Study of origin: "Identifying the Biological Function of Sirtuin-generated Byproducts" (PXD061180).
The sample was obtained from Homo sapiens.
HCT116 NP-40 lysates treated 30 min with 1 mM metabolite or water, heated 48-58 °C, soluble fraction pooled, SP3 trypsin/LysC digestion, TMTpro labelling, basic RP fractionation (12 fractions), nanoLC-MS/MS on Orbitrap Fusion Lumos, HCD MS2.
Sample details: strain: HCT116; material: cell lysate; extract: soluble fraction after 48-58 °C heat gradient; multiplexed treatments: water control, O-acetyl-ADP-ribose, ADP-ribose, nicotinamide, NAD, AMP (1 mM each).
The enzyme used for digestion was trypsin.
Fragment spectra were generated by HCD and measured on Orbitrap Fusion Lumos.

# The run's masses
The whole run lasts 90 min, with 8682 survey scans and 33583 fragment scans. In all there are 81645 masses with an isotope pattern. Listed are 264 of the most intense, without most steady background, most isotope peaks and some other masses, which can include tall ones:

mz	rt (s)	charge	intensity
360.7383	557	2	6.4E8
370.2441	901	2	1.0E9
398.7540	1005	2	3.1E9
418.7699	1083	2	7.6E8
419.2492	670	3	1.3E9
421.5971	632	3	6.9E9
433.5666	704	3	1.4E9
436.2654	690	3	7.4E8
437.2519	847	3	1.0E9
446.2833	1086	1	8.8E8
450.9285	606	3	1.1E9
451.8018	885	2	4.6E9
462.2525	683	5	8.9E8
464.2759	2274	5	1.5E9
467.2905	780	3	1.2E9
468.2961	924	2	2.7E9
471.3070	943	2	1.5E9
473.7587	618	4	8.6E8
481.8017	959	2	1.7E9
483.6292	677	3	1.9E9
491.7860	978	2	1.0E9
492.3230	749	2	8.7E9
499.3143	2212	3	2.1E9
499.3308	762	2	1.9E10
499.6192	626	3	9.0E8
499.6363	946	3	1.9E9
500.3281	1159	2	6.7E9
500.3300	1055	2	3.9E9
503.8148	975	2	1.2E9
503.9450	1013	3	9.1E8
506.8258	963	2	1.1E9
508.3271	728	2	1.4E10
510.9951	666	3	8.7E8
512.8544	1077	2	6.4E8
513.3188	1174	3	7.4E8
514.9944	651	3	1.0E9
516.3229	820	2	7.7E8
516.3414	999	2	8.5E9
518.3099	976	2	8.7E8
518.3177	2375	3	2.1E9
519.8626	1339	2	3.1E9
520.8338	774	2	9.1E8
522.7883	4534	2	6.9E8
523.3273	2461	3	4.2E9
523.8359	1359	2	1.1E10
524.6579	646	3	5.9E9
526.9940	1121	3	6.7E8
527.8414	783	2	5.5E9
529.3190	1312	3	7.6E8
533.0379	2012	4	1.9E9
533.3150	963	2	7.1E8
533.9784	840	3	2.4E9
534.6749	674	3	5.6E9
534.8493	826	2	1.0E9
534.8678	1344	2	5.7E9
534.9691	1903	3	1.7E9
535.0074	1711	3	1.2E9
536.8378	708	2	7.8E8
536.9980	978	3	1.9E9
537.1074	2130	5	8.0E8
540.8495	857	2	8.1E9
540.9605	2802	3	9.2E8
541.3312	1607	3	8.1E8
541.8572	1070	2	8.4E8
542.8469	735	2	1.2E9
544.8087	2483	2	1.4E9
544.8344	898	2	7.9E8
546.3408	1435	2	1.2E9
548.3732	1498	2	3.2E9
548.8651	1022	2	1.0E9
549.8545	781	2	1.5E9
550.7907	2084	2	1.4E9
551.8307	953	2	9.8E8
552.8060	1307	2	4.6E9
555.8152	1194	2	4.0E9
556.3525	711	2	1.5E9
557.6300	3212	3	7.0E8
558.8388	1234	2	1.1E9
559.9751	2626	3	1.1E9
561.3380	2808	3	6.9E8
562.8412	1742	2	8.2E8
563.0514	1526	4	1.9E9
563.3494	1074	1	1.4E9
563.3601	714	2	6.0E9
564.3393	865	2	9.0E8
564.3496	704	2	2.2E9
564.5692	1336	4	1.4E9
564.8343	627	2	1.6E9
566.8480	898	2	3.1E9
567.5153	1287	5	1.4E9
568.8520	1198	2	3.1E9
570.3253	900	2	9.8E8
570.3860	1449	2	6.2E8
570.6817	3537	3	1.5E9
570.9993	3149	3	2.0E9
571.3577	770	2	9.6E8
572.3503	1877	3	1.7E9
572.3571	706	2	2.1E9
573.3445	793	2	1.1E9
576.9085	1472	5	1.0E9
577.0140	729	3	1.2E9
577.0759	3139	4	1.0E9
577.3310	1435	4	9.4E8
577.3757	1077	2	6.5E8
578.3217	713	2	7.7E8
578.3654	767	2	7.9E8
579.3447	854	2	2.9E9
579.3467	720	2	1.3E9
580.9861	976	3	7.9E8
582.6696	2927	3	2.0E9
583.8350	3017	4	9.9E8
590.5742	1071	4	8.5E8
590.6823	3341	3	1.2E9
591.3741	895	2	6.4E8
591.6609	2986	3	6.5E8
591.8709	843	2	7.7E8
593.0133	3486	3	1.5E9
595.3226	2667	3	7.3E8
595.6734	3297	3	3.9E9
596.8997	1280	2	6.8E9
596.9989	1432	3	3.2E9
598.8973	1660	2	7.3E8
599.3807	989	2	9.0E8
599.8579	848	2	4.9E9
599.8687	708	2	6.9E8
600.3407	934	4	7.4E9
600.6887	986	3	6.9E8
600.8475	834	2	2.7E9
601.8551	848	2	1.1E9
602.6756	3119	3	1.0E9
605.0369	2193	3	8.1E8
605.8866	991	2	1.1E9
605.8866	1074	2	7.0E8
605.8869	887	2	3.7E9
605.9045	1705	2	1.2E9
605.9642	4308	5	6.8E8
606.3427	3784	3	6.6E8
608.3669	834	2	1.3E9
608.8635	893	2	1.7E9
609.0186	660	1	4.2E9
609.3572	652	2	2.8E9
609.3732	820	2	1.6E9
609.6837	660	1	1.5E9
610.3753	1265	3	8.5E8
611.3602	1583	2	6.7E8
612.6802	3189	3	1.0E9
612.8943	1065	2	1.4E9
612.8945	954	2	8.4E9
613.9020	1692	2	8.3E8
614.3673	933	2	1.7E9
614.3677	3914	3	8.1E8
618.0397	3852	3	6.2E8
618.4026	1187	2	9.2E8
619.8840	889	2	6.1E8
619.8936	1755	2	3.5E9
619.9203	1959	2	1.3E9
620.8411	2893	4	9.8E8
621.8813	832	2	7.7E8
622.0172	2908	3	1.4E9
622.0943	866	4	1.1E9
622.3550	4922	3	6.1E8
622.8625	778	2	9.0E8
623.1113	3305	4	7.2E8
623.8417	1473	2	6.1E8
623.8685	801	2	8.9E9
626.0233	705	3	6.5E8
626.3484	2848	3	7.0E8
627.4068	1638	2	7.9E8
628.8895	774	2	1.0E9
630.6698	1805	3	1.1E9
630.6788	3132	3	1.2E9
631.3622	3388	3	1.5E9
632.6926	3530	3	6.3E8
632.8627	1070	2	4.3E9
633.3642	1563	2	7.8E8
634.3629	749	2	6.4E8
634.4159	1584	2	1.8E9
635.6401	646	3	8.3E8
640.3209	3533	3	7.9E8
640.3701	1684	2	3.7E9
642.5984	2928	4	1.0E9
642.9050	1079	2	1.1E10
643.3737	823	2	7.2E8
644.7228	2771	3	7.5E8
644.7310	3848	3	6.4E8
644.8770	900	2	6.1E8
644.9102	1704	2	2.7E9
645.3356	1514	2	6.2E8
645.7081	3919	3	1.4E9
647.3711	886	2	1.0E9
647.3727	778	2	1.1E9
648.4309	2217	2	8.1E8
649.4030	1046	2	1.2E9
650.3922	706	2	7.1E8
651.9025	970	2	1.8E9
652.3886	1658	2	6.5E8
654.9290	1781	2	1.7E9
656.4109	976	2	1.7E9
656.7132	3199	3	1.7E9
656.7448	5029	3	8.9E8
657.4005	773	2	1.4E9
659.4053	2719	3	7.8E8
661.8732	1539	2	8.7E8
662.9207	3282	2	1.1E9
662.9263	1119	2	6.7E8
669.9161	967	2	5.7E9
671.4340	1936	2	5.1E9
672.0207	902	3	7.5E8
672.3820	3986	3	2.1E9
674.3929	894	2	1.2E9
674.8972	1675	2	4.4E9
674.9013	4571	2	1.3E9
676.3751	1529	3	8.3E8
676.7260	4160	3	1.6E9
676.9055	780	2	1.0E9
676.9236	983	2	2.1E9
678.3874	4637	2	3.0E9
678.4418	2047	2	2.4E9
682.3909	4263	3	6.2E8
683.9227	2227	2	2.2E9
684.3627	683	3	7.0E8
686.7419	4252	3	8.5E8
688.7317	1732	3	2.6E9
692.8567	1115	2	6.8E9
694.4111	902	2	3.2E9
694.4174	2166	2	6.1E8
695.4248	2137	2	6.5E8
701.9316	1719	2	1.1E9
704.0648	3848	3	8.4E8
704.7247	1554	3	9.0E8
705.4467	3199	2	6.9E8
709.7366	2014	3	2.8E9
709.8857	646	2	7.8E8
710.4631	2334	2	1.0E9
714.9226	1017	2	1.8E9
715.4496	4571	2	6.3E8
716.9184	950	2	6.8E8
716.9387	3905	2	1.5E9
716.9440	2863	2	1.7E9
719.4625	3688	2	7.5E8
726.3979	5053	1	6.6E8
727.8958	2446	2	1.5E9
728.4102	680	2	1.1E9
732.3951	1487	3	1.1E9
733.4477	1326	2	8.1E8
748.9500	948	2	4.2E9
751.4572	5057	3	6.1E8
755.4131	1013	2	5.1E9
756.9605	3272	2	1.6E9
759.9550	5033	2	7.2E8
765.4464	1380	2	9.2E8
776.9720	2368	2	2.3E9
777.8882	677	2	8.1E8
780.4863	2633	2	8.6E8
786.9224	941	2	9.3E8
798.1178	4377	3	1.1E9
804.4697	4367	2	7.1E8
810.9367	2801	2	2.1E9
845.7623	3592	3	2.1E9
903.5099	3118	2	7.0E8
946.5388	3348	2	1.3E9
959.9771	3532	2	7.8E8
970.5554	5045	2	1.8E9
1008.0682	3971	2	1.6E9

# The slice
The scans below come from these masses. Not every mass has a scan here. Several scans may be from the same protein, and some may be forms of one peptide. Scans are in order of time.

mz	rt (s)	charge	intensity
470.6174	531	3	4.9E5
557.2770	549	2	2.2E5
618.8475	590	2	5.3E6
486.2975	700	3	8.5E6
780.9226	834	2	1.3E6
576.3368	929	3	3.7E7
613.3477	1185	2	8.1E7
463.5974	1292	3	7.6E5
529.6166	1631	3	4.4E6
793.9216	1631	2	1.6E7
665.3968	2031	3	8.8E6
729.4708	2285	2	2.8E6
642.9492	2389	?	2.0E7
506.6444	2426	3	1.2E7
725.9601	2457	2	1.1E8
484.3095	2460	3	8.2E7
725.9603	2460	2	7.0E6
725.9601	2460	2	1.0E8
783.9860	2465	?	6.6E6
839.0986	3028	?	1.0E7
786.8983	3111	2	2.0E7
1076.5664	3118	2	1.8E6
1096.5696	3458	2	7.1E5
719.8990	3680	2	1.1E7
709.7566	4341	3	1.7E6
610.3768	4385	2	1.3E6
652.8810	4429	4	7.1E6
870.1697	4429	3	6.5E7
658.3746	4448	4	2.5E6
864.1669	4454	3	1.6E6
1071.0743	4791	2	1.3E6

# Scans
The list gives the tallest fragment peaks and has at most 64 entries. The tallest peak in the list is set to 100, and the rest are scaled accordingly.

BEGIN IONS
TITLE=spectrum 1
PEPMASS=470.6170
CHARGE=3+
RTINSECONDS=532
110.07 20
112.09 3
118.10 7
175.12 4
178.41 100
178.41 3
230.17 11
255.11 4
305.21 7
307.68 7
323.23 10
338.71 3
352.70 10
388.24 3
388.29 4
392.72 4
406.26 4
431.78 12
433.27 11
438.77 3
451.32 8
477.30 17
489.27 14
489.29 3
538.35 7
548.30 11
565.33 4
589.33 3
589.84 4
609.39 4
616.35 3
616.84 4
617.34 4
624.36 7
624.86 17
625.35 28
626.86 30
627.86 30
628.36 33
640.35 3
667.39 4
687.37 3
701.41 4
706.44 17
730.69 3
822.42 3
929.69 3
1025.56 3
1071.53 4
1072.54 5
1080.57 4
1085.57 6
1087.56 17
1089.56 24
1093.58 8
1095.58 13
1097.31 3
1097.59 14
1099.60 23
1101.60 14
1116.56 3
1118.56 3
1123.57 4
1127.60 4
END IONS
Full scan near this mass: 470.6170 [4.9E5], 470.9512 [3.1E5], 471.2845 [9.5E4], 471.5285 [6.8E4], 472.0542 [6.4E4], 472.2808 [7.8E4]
Rank 1: (+304.21)-QDRPASK(+304.21), probability 90%
Peak identities: {"y1": 451.32, "y2": 538.35, "y3": 609.39, "y4": 706.44, "y5(2+)": 431.78, "y6(2+)": 489.29, "b1": 433.27, "b2": 548.30, "b3(2+)": 352.70, "b3-NH3": 687.37, "b4-NH3(2+)": 392.72, "imm(R-NH3)": 112.09, "whole tag": 305.21}

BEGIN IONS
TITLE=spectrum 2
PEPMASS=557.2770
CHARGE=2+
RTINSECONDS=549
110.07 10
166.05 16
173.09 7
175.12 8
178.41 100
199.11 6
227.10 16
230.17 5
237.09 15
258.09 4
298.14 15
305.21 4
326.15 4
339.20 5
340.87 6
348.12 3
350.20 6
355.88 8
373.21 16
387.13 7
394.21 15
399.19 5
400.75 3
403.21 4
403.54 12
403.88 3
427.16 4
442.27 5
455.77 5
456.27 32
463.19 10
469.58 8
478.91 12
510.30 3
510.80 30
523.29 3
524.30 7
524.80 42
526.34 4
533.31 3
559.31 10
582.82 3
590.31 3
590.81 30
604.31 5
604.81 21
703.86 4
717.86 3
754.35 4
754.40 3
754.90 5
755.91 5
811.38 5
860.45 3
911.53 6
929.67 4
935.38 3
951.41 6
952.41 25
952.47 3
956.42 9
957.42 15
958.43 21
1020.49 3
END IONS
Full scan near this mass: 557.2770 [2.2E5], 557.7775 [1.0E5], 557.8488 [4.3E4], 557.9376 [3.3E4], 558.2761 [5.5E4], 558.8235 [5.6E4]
Rank 1: (+304.21)-SMC(+57.02)AGQR, probability 90%
Peak identities: {"y1": 175.12, "b2": 523.29, "b4": 754.35, "b5": 811.38, "whole tag": 305.21}

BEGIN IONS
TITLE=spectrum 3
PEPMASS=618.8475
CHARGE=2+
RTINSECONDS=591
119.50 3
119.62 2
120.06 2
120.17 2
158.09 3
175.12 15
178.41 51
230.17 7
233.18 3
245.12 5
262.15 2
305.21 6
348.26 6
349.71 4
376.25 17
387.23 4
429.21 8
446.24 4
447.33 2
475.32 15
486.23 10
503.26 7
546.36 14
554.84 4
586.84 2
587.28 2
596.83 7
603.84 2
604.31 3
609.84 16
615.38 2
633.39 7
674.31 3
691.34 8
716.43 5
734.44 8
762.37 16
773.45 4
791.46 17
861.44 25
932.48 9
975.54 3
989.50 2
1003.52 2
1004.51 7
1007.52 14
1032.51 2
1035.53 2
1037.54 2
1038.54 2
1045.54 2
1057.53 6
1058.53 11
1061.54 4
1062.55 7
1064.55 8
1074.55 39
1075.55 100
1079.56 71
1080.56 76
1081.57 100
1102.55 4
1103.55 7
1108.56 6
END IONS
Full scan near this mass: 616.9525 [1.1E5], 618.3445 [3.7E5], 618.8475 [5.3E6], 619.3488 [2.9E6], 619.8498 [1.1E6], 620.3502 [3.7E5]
Rank 1: (+304.21)-AVASTGPSSR, probability 99%
Peak identities: {"y1": 175.12, "y2": 262.15, "y4": 446.24, "y5": 503.26, "y6": 604.31, "y7": 691.34, "y8": 762.37, "y9": 861.44, "b1": 376.25, "b2": 475.32, "b3": 546.36, "b4": 633.39, "b5": 734.44, "b6": 791.46, "b8": 975.54, "y1-NH3": 158.09, "y2-NH3": 245.12, "y4-NH3": 429.21, "y5-NH3": 486.23, "y6-NH3": 587.28, "y7-NH3": 674.31, "b4-H2O": 615.38, "b5-H2O": 716.43, "b6-H2O": 773.45, "a1": 348.26, "a2": 447.33, "precursor-H2O(2+)": 609.84, "whole tag": 305.21}

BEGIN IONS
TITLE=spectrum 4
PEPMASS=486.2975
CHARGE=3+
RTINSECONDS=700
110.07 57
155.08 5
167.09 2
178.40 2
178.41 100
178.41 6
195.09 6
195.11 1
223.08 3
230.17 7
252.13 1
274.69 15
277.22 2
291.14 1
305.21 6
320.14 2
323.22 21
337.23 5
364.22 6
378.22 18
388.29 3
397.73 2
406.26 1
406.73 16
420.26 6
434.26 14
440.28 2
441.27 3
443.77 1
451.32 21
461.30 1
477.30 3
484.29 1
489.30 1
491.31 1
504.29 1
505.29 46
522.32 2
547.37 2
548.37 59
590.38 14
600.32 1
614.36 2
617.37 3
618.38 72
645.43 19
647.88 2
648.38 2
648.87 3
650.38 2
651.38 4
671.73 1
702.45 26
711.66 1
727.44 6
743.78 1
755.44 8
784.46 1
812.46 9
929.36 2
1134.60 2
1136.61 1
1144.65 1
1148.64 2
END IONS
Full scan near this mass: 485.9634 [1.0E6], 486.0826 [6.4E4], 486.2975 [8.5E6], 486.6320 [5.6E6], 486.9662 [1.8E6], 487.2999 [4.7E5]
Rank 1: (+304.21)-EALHGPPK(+304.21), probability 99%
Peak identities: {"y1": 451.32, "y2": 548.37, "y2(2+)": 274.69, "y3": 645.43, "y3(2+)": 323.22, "y4": 702.45, "y5(2+)": 420.26, "b1": 434.26, "b2": 505.29, "b3": 618.38, "b4": 755.44, "b4(2+)": 378.22, "b5": 812.46, "b5(2+)": 406.73, "b5-H2O(2+)": 397.73, "a1": 406.26, "a2": 477.30, "a3": 590.38, "a4": 727.44, "a5": 784.46, "internal GP": 155.08, "internal HG-CO": 167.09, "internal HG": 195.09, "internal PP": 195.11, "internal GPP": 252.13, "imm(H)": 110.07, "whole tag": 305.21}

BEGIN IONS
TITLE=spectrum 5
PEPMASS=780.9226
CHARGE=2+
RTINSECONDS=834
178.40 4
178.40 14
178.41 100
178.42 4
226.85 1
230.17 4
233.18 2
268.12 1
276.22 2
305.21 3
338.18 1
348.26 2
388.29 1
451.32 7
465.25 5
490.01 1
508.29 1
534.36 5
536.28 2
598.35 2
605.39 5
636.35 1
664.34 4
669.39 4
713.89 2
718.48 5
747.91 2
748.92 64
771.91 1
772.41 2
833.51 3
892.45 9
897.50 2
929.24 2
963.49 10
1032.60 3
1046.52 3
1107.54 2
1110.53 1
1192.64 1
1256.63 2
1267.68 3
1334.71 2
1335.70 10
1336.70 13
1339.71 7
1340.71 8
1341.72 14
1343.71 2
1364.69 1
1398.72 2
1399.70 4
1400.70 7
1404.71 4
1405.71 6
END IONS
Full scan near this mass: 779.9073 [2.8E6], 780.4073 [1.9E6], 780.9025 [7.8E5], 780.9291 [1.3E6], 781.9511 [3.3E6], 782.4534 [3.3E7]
Rank 1: (+304.21)-C(+57.02)AQDLAM(+15.99)K(+304.21), probability 80%
Peak identities: {"y1": 451.32, "y2": 598.35, "y3": 669.39, "y5": 897.50, "b1": 465.25, "b2": 536.28, "b3": 664.34, "b5": 892.45, "b6": 963.49, "b7": 1110.53, "y2-CH4SO": 534.36, "y3-CH4SO": 605.39, "y4-CH4SO": 718.48, "y5-CH4SO": 833.51, "y7-CH4SO": 1032.60, "b7-CH4SO": 1046.52, "a2": 508.29, "a3": 636.35, "precursor-CH4SO(2+)": 748.92, "precursor-NH3(2+)": 772.41, "whole tag": 305.21}

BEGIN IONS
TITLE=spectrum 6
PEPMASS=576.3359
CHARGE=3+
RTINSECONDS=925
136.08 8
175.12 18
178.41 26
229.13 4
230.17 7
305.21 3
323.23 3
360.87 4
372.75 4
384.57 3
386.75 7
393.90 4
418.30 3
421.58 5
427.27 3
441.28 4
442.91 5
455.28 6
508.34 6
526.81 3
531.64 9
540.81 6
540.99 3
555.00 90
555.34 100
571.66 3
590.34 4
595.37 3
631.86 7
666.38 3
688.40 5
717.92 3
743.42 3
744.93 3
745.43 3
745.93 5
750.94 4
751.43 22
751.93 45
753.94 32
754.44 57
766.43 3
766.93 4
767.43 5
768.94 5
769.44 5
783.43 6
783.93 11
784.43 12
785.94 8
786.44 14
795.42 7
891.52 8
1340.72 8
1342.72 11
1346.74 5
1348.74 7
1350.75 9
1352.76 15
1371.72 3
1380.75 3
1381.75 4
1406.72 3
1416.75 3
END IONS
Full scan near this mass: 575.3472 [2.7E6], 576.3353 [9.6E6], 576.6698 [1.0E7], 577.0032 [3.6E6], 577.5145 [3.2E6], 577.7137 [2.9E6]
Rank 1: unknown

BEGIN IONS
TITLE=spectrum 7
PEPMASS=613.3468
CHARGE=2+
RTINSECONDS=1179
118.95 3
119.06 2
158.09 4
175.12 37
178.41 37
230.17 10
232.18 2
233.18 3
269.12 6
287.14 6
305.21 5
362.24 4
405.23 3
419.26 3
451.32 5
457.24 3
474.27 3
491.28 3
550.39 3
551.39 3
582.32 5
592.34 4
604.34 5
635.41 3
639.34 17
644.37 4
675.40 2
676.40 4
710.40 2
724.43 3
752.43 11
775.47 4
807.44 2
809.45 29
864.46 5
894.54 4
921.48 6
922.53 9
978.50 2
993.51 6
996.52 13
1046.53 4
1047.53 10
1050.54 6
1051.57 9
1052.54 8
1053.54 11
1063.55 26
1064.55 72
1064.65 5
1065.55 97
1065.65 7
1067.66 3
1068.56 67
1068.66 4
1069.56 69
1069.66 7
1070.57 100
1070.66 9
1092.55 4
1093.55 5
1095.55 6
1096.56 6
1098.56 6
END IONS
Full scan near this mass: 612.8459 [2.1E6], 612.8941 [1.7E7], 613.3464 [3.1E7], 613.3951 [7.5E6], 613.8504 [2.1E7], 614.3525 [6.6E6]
Rank 1: (+304.21)-GGYGLGLER, probability 99%
Peak identities: {"y1": 175.12, "y4": 474.27, "y6": 644.37, "y7": 807.44, "y8": 864.46, "b1": 362.24, "b2": 419.26, "b3": 582.32, "b4": 639.34, "b5": 752.43, "b6": 809.45, "b7": 922.53, "b8": 1051.57, "y1-NH3": 158.09, "y2-NH3": 287.14, "y4-NH3": 457.24, "a5": 724.43, "a7": 894.54, "precursor-H2O(2+)": 604.34, "whole tag": 305.21}

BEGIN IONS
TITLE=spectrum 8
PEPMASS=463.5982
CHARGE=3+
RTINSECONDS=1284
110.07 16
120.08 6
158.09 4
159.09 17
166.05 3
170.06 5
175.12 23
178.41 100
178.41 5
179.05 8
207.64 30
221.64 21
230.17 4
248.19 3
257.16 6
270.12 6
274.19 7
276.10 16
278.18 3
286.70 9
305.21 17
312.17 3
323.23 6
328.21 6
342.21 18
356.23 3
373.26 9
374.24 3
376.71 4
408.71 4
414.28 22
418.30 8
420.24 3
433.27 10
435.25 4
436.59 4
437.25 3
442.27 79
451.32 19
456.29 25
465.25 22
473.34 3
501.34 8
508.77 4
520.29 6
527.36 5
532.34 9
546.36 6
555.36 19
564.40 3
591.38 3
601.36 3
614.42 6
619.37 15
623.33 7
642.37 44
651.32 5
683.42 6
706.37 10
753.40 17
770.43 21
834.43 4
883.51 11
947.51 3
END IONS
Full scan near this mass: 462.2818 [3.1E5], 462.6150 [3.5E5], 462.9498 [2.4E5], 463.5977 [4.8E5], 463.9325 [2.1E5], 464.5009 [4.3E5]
Rank 1: (+304.21)-HLQWM(+15.99)VVR, probability 99%
Peak identities: {"y1": 175.12, "y2": 274.19, "y3": 373.26, "y4": 520.29, "y5": 706.37, "y6": 834.43, "y7": 947.51, "b1": 442.27, "b1(2+)": 221.64, "b2": 555.36, "b2(2+)": 278.18, "b3": 683.42, "b3(2+)": 342.21, "b4(2+)": 435.25, "b5(2+)": 508.77, "y1-NH3": 158.09, "y2-NH3": 257.16, "y3-NH3": 356.23, "y4-CH4SO": 456.29, "y5-CH4SO": 642.37, "y6-CH4SO": 770.43, "y7-CH4SO": 883.51, "a1": 414.28, "a2": 527.36, "imm(H)": 110.07, "imm(W)": 159.09, "whole tag": 305.21}

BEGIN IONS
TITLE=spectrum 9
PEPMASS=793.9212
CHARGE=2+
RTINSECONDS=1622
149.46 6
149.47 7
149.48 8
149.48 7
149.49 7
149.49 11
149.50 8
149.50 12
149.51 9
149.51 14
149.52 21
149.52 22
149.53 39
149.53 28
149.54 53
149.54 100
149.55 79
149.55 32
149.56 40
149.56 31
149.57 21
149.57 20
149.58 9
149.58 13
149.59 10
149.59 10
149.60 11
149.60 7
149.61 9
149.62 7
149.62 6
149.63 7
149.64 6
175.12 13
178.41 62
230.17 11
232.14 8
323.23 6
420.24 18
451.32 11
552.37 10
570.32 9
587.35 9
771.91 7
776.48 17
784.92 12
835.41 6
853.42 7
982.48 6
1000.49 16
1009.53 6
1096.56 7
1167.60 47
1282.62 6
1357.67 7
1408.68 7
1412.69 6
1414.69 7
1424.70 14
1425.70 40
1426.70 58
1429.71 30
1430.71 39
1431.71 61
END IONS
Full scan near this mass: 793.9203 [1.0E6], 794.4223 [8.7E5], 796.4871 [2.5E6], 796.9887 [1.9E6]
Rank 1: (+304.21)-DASSSTFPTLTR, probability 90%
Peak identities: {"y1": 175.12, "y5": 587.35, "y9": 1009.53, "y10": 1096.56, "y11": 1167.60, "b1": 420.24, "b6": 853.42, "b7": 1000.49, "y5-NH3": 570.32, "b6-H2O": 835.41, "b7-H2O": 982.48, "precursor-H2O(2+)": 784.92}

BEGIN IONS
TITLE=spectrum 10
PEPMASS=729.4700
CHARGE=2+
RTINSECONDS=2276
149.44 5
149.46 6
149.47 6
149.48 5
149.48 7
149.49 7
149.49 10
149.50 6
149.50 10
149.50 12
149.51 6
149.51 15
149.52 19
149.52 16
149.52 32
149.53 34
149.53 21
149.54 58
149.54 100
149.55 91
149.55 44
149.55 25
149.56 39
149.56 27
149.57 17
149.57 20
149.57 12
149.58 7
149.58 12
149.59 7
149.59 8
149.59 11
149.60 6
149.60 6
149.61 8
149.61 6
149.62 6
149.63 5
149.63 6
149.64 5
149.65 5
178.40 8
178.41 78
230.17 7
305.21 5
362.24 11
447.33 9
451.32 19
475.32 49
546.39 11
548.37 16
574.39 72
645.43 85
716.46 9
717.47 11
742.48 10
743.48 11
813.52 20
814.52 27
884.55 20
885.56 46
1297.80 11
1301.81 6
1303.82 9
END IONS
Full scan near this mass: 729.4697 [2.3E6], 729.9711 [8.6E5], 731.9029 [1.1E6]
Rank 1: (+304.21)-GLVPAAPPK(+304.21), probability 99%
Peak identities: {"y1": 451.32, "y2": 548.37, "y3": 645.43, "y4": 716.46, "y6": 884.55, "b1": 362.24, "b2": 475.32, "b3": 574.39, "b5": 742.48, "b6": 813.52, "a2": 447.33, "a3": 546.39, "whole tag": 305.21}

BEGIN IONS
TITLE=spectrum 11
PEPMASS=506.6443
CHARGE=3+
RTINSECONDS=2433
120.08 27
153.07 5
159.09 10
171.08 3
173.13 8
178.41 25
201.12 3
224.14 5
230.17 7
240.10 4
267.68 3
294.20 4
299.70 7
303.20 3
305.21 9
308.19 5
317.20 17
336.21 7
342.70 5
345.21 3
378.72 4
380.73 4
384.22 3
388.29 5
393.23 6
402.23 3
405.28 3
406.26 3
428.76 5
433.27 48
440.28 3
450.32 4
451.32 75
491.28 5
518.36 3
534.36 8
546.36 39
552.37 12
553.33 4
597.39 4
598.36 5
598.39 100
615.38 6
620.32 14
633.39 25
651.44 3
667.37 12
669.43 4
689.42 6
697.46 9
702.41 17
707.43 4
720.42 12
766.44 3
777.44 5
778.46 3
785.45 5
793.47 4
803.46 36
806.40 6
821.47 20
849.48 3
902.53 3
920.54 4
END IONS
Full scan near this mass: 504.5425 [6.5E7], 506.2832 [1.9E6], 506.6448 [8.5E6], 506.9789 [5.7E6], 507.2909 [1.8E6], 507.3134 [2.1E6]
Rank 1: (+304.21)-QLSSTVFK(+304.21), probability 99%
Peak identities: {"y1": 451.32, "y2": 598.39, "y2(2+)": 299.70, "y3": 697.46, "b1": 433.27, "b2": 546.36, "b3": 633.39, "b4": 720.42, "b5": 821.47, "b6": 920.54, "b3-H2O": 615.38, "b4-H2O": 702.41, "b5-H2O": 803.46, "b6-H2O": 902.53, "a1": 405.28, "a2": 518.36, "a5": 793.47, "internal LS-CO": 173.13, "internal LS": 201.12, "imm(F)": 120.08, "whole tag": 305.21}

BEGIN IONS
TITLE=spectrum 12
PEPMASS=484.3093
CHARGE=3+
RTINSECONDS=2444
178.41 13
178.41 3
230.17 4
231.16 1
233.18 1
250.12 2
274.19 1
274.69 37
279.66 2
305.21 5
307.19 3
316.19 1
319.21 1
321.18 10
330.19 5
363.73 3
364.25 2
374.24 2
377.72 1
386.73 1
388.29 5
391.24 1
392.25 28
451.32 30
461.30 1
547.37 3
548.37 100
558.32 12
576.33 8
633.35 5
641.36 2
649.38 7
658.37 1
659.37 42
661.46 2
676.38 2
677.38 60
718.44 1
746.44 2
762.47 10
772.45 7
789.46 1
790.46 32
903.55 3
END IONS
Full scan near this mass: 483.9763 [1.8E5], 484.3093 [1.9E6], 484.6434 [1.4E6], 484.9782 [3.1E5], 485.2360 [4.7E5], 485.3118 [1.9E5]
Rank 1: (+304.21)-SPSTLLPK(+304.21), probability 98%
Peak identities: {"y1": 451.32, "y2": 548.37, "y2(2+)": 274.69, "y3": 661.46, "b1": 392.25, "b3": 576.33, "b4": 677.38, "b5": 790.46, "b6": 903.55, "b3-H2O": 558.32, "b4-H2O": 659.37, "b5-H2O": 772.45, "a1": 364.25, "a2": 461.30, "a4": 649.38, "a5": 762.47, "whole tag": 305.21}

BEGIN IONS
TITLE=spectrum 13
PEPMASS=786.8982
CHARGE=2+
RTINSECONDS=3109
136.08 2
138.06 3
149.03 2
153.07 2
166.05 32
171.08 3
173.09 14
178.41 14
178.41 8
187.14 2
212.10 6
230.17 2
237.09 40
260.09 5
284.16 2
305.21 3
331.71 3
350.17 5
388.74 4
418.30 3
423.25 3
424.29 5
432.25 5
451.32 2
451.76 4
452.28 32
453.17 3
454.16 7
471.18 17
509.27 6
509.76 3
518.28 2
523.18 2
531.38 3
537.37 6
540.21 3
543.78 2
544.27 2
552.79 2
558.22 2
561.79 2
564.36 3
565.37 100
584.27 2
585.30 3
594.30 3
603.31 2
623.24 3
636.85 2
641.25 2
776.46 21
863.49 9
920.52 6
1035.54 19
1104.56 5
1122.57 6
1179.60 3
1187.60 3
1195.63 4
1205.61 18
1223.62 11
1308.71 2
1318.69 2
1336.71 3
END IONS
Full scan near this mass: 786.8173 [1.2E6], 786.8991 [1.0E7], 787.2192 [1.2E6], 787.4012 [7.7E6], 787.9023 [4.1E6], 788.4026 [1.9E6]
Rank 1: (+304.21)-FLPNSGDSTLAM(+15.99), probability 99%
Peak identities: {"y1": 166.05, "y2": 237.09, "y3": 350.17, "b1": 452.28, "b2": 565.37, "b4": 776.46, "b5": 863.49, "b6": 920.52, "b7": 1035.54, "b8": 1122.57, "b9": 1223.62, "b10": 1336.71, "y2-CH4SO": 173.09, "b8-H2O": 1104.56, "b9-H2O": 1205.61, "b10-H2O": 1318.69, "a1": 424.29, "a2": 537.37, "a9": 1195.63, "a10": 1308.71, "internal PN": 212.10, "internal SGD": 260.09, "internal PNSGD": 471.18, "internal PNSGDS": 558.22, "whole tag": 305.21}

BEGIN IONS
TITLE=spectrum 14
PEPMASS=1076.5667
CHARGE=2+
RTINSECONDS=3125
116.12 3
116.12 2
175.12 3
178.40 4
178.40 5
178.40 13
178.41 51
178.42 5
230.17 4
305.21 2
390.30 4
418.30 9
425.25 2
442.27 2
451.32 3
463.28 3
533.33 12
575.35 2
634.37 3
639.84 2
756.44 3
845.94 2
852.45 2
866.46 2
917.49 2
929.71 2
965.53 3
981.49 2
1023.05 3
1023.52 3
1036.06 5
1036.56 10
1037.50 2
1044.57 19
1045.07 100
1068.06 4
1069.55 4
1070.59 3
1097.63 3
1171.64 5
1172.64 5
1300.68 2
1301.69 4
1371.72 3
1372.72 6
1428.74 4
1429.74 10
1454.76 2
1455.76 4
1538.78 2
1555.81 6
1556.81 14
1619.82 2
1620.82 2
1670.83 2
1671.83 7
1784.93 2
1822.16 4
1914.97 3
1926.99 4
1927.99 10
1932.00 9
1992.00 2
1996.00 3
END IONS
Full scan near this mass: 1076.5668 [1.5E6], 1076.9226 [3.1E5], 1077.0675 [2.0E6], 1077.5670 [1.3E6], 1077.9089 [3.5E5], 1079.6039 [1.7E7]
Rank 1: (+304.21)-LDTM(+15.99)AETNSISLNGPLR, probability 90%
Peak identities: {"y1": 175.12, "y4": 442.27, "y7": 756.44, "y10": 1070.59, "y11": 1171.64, "y12": 1300.68, "y13": 1371.72, "y15": 1619.82, "b1": 418.30, "b2": 533.33, "b3": 634.37, "b5": 852.45, "b6": 981.49, "y4-NH3": 425.25, "y14-CH4SO": 1454.76, "y15-CH4SO": 1555.81, "y16-CH4SO": 1670.83, "b6-CH4SO": 917.49, "a1": 390.30, "precursor-CH4SO(2+)": 1044.57, "precursor-NH3(2+)": 1068.06, "whole tag": 305.21, "y11 iso1": 1172.64, "y15 iso1": 1620.82}

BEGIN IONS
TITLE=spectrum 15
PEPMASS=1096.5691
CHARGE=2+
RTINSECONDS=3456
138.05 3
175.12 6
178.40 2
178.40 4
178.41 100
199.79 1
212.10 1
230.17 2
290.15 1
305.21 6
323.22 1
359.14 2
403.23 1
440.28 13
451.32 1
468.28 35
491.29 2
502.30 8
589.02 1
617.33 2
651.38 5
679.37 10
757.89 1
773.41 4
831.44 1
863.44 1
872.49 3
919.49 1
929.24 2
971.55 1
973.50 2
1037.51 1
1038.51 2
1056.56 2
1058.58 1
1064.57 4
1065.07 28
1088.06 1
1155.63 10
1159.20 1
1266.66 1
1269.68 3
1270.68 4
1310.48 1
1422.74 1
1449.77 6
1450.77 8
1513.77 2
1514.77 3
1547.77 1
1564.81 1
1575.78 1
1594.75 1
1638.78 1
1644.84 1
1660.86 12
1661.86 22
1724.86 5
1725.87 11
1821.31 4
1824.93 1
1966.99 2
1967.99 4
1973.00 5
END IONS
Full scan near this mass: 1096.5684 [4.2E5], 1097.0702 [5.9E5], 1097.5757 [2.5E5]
Rank 1: (+304.21)-YPNPM(+15.99)NPSVVGVDVLDR, probability 99%
Peak identities: {"y1": 175.12, "y2": 290.15, "y3": 403.23, "y4": 502.30, "y5": 617.33, "y7": 773.41, "y8": 872.49, "y9": 971.55, "y10": 1058.58, "y11": 1155.63, "y12": 1269.68, "y14": 1513.77, "y16": 1724.86, "b1": 468.28, "b3": 679.37, "b6": 1037.51, "y14-CH4SO": 1449.77, "y16-CH4SO": 1660.86, "b6-CH4SO": 973.50, "a1": 440.28, "a3": 651.38, "precursor-CH4SO(2+)": 1064.57, "precursor-NH3(2+)": 1088.06, "internal NPM(+15.99)": 359.14, "whole tag": 305.21, "b6 iso1": 1038.51, "y12 iso1": 1270.68, "y14-CH4SO iso1": 1450.77, "y14 iso1": 1514.77, "y16-CH4SO iso1": 1661.86}

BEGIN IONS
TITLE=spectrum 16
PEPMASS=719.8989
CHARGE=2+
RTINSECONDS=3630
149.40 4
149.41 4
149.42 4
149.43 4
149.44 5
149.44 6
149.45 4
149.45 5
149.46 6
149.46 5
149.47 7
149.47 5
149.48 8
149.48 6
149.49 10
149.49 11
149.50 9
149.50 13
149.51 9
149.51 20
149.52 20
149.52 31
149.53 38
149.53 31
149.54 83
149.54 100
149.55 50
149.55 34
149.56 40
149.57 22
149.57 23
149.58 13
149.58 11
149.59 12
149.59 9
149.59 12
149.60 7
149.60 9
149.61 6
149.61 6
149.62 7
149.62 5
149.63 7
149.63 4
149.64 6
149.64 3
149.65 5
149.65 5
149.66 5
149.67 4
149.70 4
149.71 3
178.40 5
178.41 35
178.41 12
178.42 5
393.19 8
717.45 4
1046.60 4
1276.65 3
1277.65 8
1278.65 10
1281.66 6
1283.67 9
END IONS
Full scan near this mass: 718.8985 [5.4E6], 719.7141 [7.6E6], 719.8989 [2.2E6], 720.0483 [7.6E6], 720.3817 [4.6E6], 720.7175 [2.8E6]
Rank 1: no peptide assigned

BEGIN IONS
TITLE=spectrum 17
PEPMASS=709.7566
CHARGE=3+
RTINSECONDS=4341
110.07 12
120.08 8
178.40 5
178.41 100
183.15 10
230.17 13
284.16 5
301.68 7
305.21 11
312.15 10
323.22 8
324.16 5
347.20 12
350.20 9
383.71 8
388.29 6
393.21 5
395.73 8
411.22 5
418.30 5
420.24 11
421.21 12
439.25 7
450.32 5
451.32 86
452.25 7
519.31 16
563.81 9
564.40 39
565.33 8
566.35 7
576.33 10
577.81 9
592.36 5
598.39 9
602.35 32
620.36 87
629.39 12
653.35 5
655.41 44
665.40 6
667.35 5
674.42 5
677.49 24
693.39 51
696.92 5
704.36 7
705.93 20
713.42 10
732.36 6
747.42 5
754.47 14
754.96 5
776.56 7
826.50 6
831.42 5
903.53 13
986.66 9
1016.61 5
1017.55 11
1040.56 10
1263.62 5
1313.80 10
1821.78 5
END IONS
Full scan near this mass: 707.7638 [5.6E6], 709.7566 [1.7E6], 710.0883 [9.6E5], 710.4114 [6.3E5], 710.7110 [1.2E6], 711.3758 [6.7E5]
Rank 1: (+304.21)-DVTPPPETE(-18.01)VVLIK(+304.21), probability 45%; else (+304.21)-DVTPPPET(-18.01)EVVLIK(+304.21), probability 40%
Peak identities (best match): {"y1": 451.32, "y2": 564.40, "y3": 677.49, "y4": 776.56, "y6": 986.66, "y9": 1313.80, "y10(2+)": 705.93, "b1": 420.24, "b2": 519.31, "b3": 620.36, "b7": 1040.56, "y10-H2O(2+)": 696.92, "b3-H2O": 602.35, "a3": 592.36, "internal TE(-18.01)V": 312.15, "internal PPE": 324.16, "internal TPPP": 393.21, "internal TE(-18.01)VV": 411.22, "internal PPPE": 421.21, "whole tag": 305.21}

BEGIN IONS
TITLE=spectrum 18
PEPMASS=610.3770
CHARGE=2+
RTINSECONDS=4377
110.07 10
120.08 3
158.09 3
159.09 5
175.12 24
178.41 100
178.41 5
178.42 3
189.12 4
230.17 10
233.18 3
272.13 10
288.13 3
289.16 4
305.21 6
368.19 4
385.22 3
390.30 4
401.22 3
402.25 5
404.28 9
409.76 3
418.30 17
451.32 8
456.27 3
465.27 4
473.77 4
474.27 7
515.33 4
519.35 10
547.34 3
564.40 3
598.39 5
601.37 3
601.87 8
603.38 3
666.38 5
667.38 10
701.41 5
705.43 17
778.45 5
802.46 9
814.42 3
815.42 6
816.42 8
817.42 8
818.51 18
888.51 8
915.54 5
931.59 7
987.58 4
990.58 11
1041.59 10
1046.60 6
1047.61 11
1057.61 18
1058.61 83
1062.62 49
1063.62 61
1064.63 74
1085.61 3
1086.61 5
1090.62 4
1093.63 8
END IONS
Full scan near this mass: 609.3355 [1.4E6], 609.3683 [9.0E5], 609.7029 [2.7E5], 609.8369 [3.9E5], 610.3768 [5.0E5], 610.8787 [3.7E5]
Rank 1: (+304.21)-LTWILNR, probability 99%
Peak identities: {"y1": 175.12, "y2": 289.16, "y3": 402.25, "y4": 515.33, "y5": 701.41, "y6": 802.46, "b1": 418.30, "b2": 519.35, "b3": 705.43, "b4": 818.51, "b5": 931.59, "y1-NH3": 158.09, "y2-NH3": 272.13, "y3-NH3": 385.22, "a1": 390.30, "precursor-H2O(2+)": 601.37, "precursor-NH3(2+)": 601.87, "internal TWI": 401.22, "imm(W)": 159.09, "whole tag": 305.21}

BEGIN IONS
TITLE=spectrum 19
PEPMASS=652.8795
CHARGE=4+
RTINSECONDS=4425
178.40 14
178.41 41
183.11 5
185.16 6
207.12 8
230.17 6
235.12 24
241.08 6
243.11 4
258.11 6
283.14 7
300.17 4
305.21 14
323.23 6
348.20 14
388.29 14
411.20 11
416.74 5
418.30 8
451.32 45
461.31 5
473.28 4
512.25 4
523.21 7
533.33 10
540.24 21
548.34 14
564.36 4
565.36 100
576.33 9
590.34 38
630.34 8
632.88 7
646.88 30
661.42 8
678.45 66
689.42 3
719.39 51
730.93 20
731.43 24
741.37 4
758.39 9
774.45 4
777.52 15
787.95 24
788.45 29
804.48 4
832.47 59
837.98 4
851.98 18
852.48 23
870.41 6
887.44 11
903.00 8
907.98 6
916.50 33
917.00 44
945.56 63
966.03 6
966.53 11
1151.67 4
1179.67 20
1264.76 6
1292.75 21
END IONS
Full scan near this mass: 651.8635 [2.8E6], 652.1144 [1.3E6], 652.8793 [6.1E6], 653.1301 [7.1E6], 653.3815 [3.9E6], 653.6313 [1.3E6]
Rank 1: (+304.21)-LDGEIIPHIPANQEVLNK(+304.21), probability 99%
Peak identities: {"y1": 451.32, "y2": 565.36, "y3": 678.45, "y4": 777.52, "b1": 418.30, "b2": 533.33, "b4": 719.39, "b5": 832.47, "b6": 945.56, "b8": 1179.67, "b9": 1292.75, "b9(2+)": 646.88, "b11(2+)": 730.93, "b12(2+)": 787.95, "b13(2+)": 851.98, "b14(2+)": 916.50, "b15(2+)": 966.03, "y2-NH3": 548.34, "y3-NH3": 661.42, "b14-NH3(2+)": 907.98, "a5": 804.48, "a8": 1151.67, "a9": 1264.76, "internal PH-CO": 207.12, "internal PH": 235.12, "internal NQ": 243.11, "internal QE": 258.11, "internal PAN": 283.14, "internal IPH": 348.20, "internal PANQ": 411.20, "internal PANQE": 540.24, "internal PHIPAN": 630.34, "whole tag": 305.21, "b11(2+) iso1": 731.43, "b12(2+) iso1": 788.45, "b13(2+) iso1": 852.48, "b14(2+) iso1": 917.00, "b15(2+) iso1": 966.53}

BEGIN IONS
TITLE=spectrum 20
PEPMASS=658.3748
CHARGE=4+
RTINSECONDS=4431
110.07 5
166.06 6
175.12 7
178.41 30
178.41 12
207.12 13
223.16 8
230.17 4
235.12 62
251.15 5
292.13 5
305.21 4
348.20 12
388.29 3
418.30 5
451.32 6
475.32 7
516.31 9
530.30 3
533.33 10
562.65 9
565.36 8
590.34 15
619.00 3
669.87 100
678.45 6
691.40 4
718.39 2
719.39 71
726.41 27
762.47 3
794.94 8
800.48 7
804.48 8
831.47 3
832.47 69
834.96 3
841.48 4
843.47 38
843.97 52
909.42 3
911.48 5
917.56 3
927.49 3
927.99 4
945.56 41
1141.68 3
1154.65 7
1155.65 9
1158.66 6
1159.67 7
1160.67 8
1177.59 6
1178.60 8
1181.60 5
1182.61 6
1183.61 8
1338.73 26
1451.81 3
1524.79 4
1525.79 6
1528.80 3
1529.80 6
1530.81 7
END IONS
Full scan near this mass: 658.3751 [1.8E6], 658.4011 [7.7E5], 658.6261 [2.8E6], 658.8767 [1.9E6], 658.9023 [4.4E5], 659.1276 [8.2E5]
Relative to scan 19, this peptide measures about 21.98 Da heavier. The peaks in common include that scan's b1, b2, b4, b5, b6, y1, y2 and y3. Shifted by that mass, divided by the ion's charge: scan 19's b14(2+) to 927.49.
Rank 1: (+304.21)-LDGEIIPHIPANQEVLNK(+304.21) with a sodium ion in place of a proton (+21.982 Da) (unlocalised), probability 90%
Peak identities: {"y1": 451.32, "y2": 565.36, "y3": 678.45, "y9": 1338.73, "y9(2+)": 669.87, "y10": 1451.81, "y10(2+)": 726.41, "y11(2+)": 794.94, "y11(3+)": 530.30, "y12(2+)": 843.47, "y12(3+)": 562.65, "b1": 418.30, "b2": 533.33, "b3": 590.34, "b4": 719.39, "b5": 832.47, "b6": 945.56, "b14(2+)": 927.49, "y12-NH3(2+)": 834.96, "a4": 691.40, "a5": 804.48, "a6": 917.56, "internal PH-CO": 207.12, "internal HI-CO": 223.16, "internal PH": 235.12, "internal HI": 251.15, "internal IPH": 348.20, "imm(H)": 110.07, "whole tag": 305.21, "y12(2+) iso1": 843.97, "b14(2+) iso1": 927.99}

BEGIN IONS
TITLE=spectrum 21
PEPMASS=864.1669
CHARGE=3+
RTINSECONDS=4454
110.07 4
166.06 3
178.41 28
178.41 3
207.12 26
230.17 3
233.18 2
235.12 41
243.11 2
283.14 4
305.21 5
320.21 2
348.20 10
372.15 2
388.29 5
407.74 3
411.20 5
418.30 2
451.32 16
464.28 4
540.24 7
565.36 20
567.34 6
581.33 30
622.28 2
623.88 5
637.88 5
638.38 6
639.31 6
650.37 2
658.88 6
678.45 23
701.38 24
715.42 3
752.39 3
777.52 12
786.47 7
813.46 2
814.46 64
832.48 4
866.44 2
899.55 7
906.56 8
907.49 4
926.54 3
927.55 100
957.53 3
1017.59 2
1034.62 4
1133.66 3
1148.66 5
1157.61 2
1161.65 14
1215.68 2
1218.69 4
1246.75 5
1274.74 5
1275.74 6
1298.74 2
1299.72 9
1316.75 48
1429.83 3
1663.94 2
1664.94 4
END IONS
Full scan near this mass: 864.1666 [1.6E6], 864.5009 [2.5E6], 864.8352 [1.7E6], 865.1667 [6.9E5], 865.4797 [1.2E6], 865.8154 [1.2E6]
Against scan 19, the neutral mass is about 18.01 Da lighter. Recurring here: that scan's b1, y1, y2, y3 and y4. Moved by the same mass: that scan's b4 to 701.38, b5 to 814.46, b6 to 927.55, b8 to 1161.65, b9 to 1274.74.
Rank 1: (+304.21)-LD(-18.01)GEIIPHIPANQEVLNK(+304.21), probability 55%; else (+304.21)-LDGE(-18.01)IIPHIPANQEVLNK(+304.21), probability 35%
Peak identities (best match): {"y1": 451.32, "y2": 565.36, "y3": 678.45, "y4": 777.52, "y5": 906.56, "y6": 1034.62, "y7": 1148.66, "y9": 1316.75, "y9(2+)": 658.88, "y10": 1429.83, "y10(2+)": 715.42, "y12": 1663.94, "y12(2+)": 832.48, "b1": 418.30, "b4": 701.38, "b5": 814.46, "b6": 927.55, "b8": 1161.65, "b8(2+)": 581.33, "b9": 1274.74, "b9(2+)": 637.88, "b14(2+)": 907.49, "y6-NH3": 1017.59, "y9-H2O": 1298.74, "y9-NH3": 1299.72, "y9-NH3(2+)": 650.37, "a5": 786.47, "a6": 899.55, "a8": 1133.66, "a9": 1246.75, "internal PH-CO": 207.12, "internal PH": 235.12, "internal NQ": 243.11, "internal PAN": 283.14, "internal IPH": 348.20, "internal NQE": 372.15, "internal PANQ": 411.20, "internal PANQE": 540.24, "internal PANQEV": 639.31, "imm(H)": 110.07, "whole tag": 305.21, "b9(2+) iso1": 638.38, "b9 iso1": 1275.74, "y12 iso1": 1664.94}

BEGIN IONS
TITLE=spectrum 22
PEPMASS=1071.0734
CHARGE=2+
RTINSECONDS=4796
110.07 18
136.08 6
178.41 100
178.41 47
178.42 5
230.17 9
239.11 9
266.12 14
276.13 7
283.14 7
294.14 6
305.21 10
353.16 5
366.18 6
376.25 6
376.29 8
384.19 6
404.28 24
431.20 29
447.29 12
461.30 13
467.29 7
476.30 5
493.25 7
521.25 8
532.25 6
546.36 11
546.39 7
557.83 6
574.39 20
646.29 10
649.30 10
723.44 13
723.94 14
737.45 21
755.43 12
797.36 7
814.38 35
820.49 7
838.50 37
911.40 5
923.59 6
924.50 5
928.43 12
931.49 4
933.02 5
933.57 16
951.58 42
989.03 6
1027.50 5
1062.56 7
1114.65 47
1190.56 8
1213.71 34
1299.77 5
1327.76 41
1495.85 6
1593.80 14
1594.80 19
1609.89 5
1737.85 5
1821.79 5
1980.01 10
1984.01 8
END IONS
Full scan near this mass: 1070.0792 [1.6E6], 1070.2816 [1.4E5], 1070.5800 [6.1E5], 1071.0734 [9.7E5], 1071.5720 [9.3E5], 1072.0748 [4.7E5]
Rank 1: (+304.21)-VGLYTIYVNPANTHQF, probability 99%
Peak identities: {"y2": 294.14, "y3": 431.20, "y4": 532.25, "y5": 646.29, "y7": 814.38, "y8": 928.43, "y9": 1027.50, "y10": 1190.56, "y15": 1737.85, "b1": 404.28, "b2": 461.30, "b3": 574.39, "b4": 737.45, "b5": 838.50, "b6": 951.58, "b7": 1114.65, "b8": 1213.71, "b9": 1327.76, "b11": 1495.85, "b12": 1609.89, "b14(2+)": 924.50, "y2-H2O": 276.13, "y7-NH3": 797.36, "y8-NH3": 911.40, "b5-H2O": 820.49, "b6-H2O": 933.57, "a1": 376.29, "a3": 546.39, "a6": 923.59, "a9": 1299.77, "precursor-NH3(2+)": 1062.56, "internal TH": 239.11, "internal HQ": 266.12, "internal NPA": 283.14, "internal NTH": 353.16, "internal PANT": 384.19, "internal PANTH": 521.25, "internal PANTHQ": 649.30, "imm(H)": 110.07, "imm(Y)": 136.08, "whole tag": 305.21}

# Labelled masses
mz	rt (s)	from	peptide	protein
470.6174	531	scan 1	(+304.21)-QDRPASK(+304.21)	DCAF8 (or a close relative)
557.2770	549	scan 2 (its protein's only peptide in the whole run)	(+304.21)-SMC(+57.02)AGQR	MZT2A (or a close relative) (rests on one peptide)
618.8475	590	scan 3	(+304.21)-AVASTGPSSR	MAP4
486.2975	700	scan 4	(+304.21)-EALHGPPK(+304.21)	ADSS2 (or a close relative)
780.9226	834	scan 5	(+304.21)-C(+57.02)AQDLAM(+15.99)K(+304.21) (uncertain)	SPAG5, if the peptide is right
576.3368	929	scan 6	no label	-
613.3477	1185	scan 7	(+304.21)-GGYGLGLER	NARS1
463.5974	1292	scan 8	(+304.21)-HLQWM(+15.99)VVR	RPL28
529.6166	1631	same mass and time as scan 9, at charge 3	(+304.21)-DASSSTFPTLTR	FANCD2
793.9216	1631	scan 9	(+304.21)-DASSSTFPTLTR	FANCD2
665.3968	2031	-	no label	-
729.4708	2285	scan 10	(+304.21)-GLVPAAPPK(+304.21)	MAP4
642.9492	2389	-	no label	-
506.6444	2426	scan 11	(+304.21)-QLSSTVFK(+304.21)	FANCD2
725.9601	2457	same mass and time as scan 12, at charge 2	(+304.21)-SPSTLLPK(+304.21)	MAP4
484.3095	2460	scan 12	(+304.21)-SPSTLLPK(+304.21)	MAP4
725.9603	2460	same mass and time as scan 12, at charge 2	(+304.21)-SPSTLLPK(+304.21)	MAP4
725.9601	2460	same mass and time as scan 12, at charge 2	(+304.21)-SPSTLLPK(+304.21)	MAP4
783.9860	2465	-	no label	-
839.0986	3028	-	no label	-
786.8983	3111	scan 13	(+304.21)-FLPNSGDSTLAM(+15.99)	DCAF8
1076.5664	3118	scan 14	(+304.21)-LDTM(+15.99)AETNSISLNGPLR	SPAG5
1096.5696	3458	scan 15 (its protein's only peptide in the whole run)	(+304.21)-YPNPM(+15.99)NPSVVGVDVLDR	PRELID3B (rests on one peptide)
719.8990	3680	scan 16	no label	-
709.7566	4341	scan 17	(+304.21)-DVTPPPETE(-18.01)VVLIK(+304.21) (site uncertain)	MAP4
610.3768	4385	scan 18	(+304.21)-LTWILNR	NARS1
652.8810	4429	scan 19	(+304.21)-LDGEIIPHIPANQEVLNK(+304.21)	ADSS2
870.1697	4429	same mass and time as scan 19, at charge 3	(+304.21)-LDGEIIPHIPANQEVLNK(+304.21)	ADSS2
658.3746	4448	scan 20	(+304.21)-LDGEIIPHIPANQEVLNK(+304.21) + a sodium ion in place of a proton (+21.982 Da) (site open)	ADSS2
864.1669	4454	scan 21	(+304.21)-LD(-18.01)GEIIPHIPANQEVLNK(+304.21) (site uncertain)	ADSS2
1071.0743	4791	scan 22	(+304.21)-VGLYTIYVNPANTHQF	DCAF8

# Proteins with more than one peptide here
- Scans 1, 13 and 22: 3 peptides of DDB1- and CUL4-associated factor 8 (DCAF8, Q5TAQ9). These scans cover residues 244-255, 315-321 and 332-347 of its 597 residues. 1 of the peptides could also come from a close relative.
- Scans 3, 10, 12 and 17: 4 peptides of Microtubule-associated protein 4 (MAP4, P27816). These scans cover residues 519-532, 746-754 and 815-832 of its 1152 residues.
- Scans 4, 19, 20 and 21: 2 peptides of Adenylosuccinate synthetase isozyme 2 (ADSS2, P30520). These scans cover residues 240-247 and 380-397 of its 456 residues. 1 of the peptides could also come from a close relative.
- Scans 7 and 18: 2 peptides of Asparagine--tRNA ligase, cytoplasmic (NARS1, O43776). These scans cover residues 514-522 and 524-530 of its 548 residues.
- Scans 9 and 11: 2 peptides of Fanconi anemia group D2 protein (FANCD2, Q9BXW9). These scans cover residues 562-569 and 1217-1228 of its 1451 residues.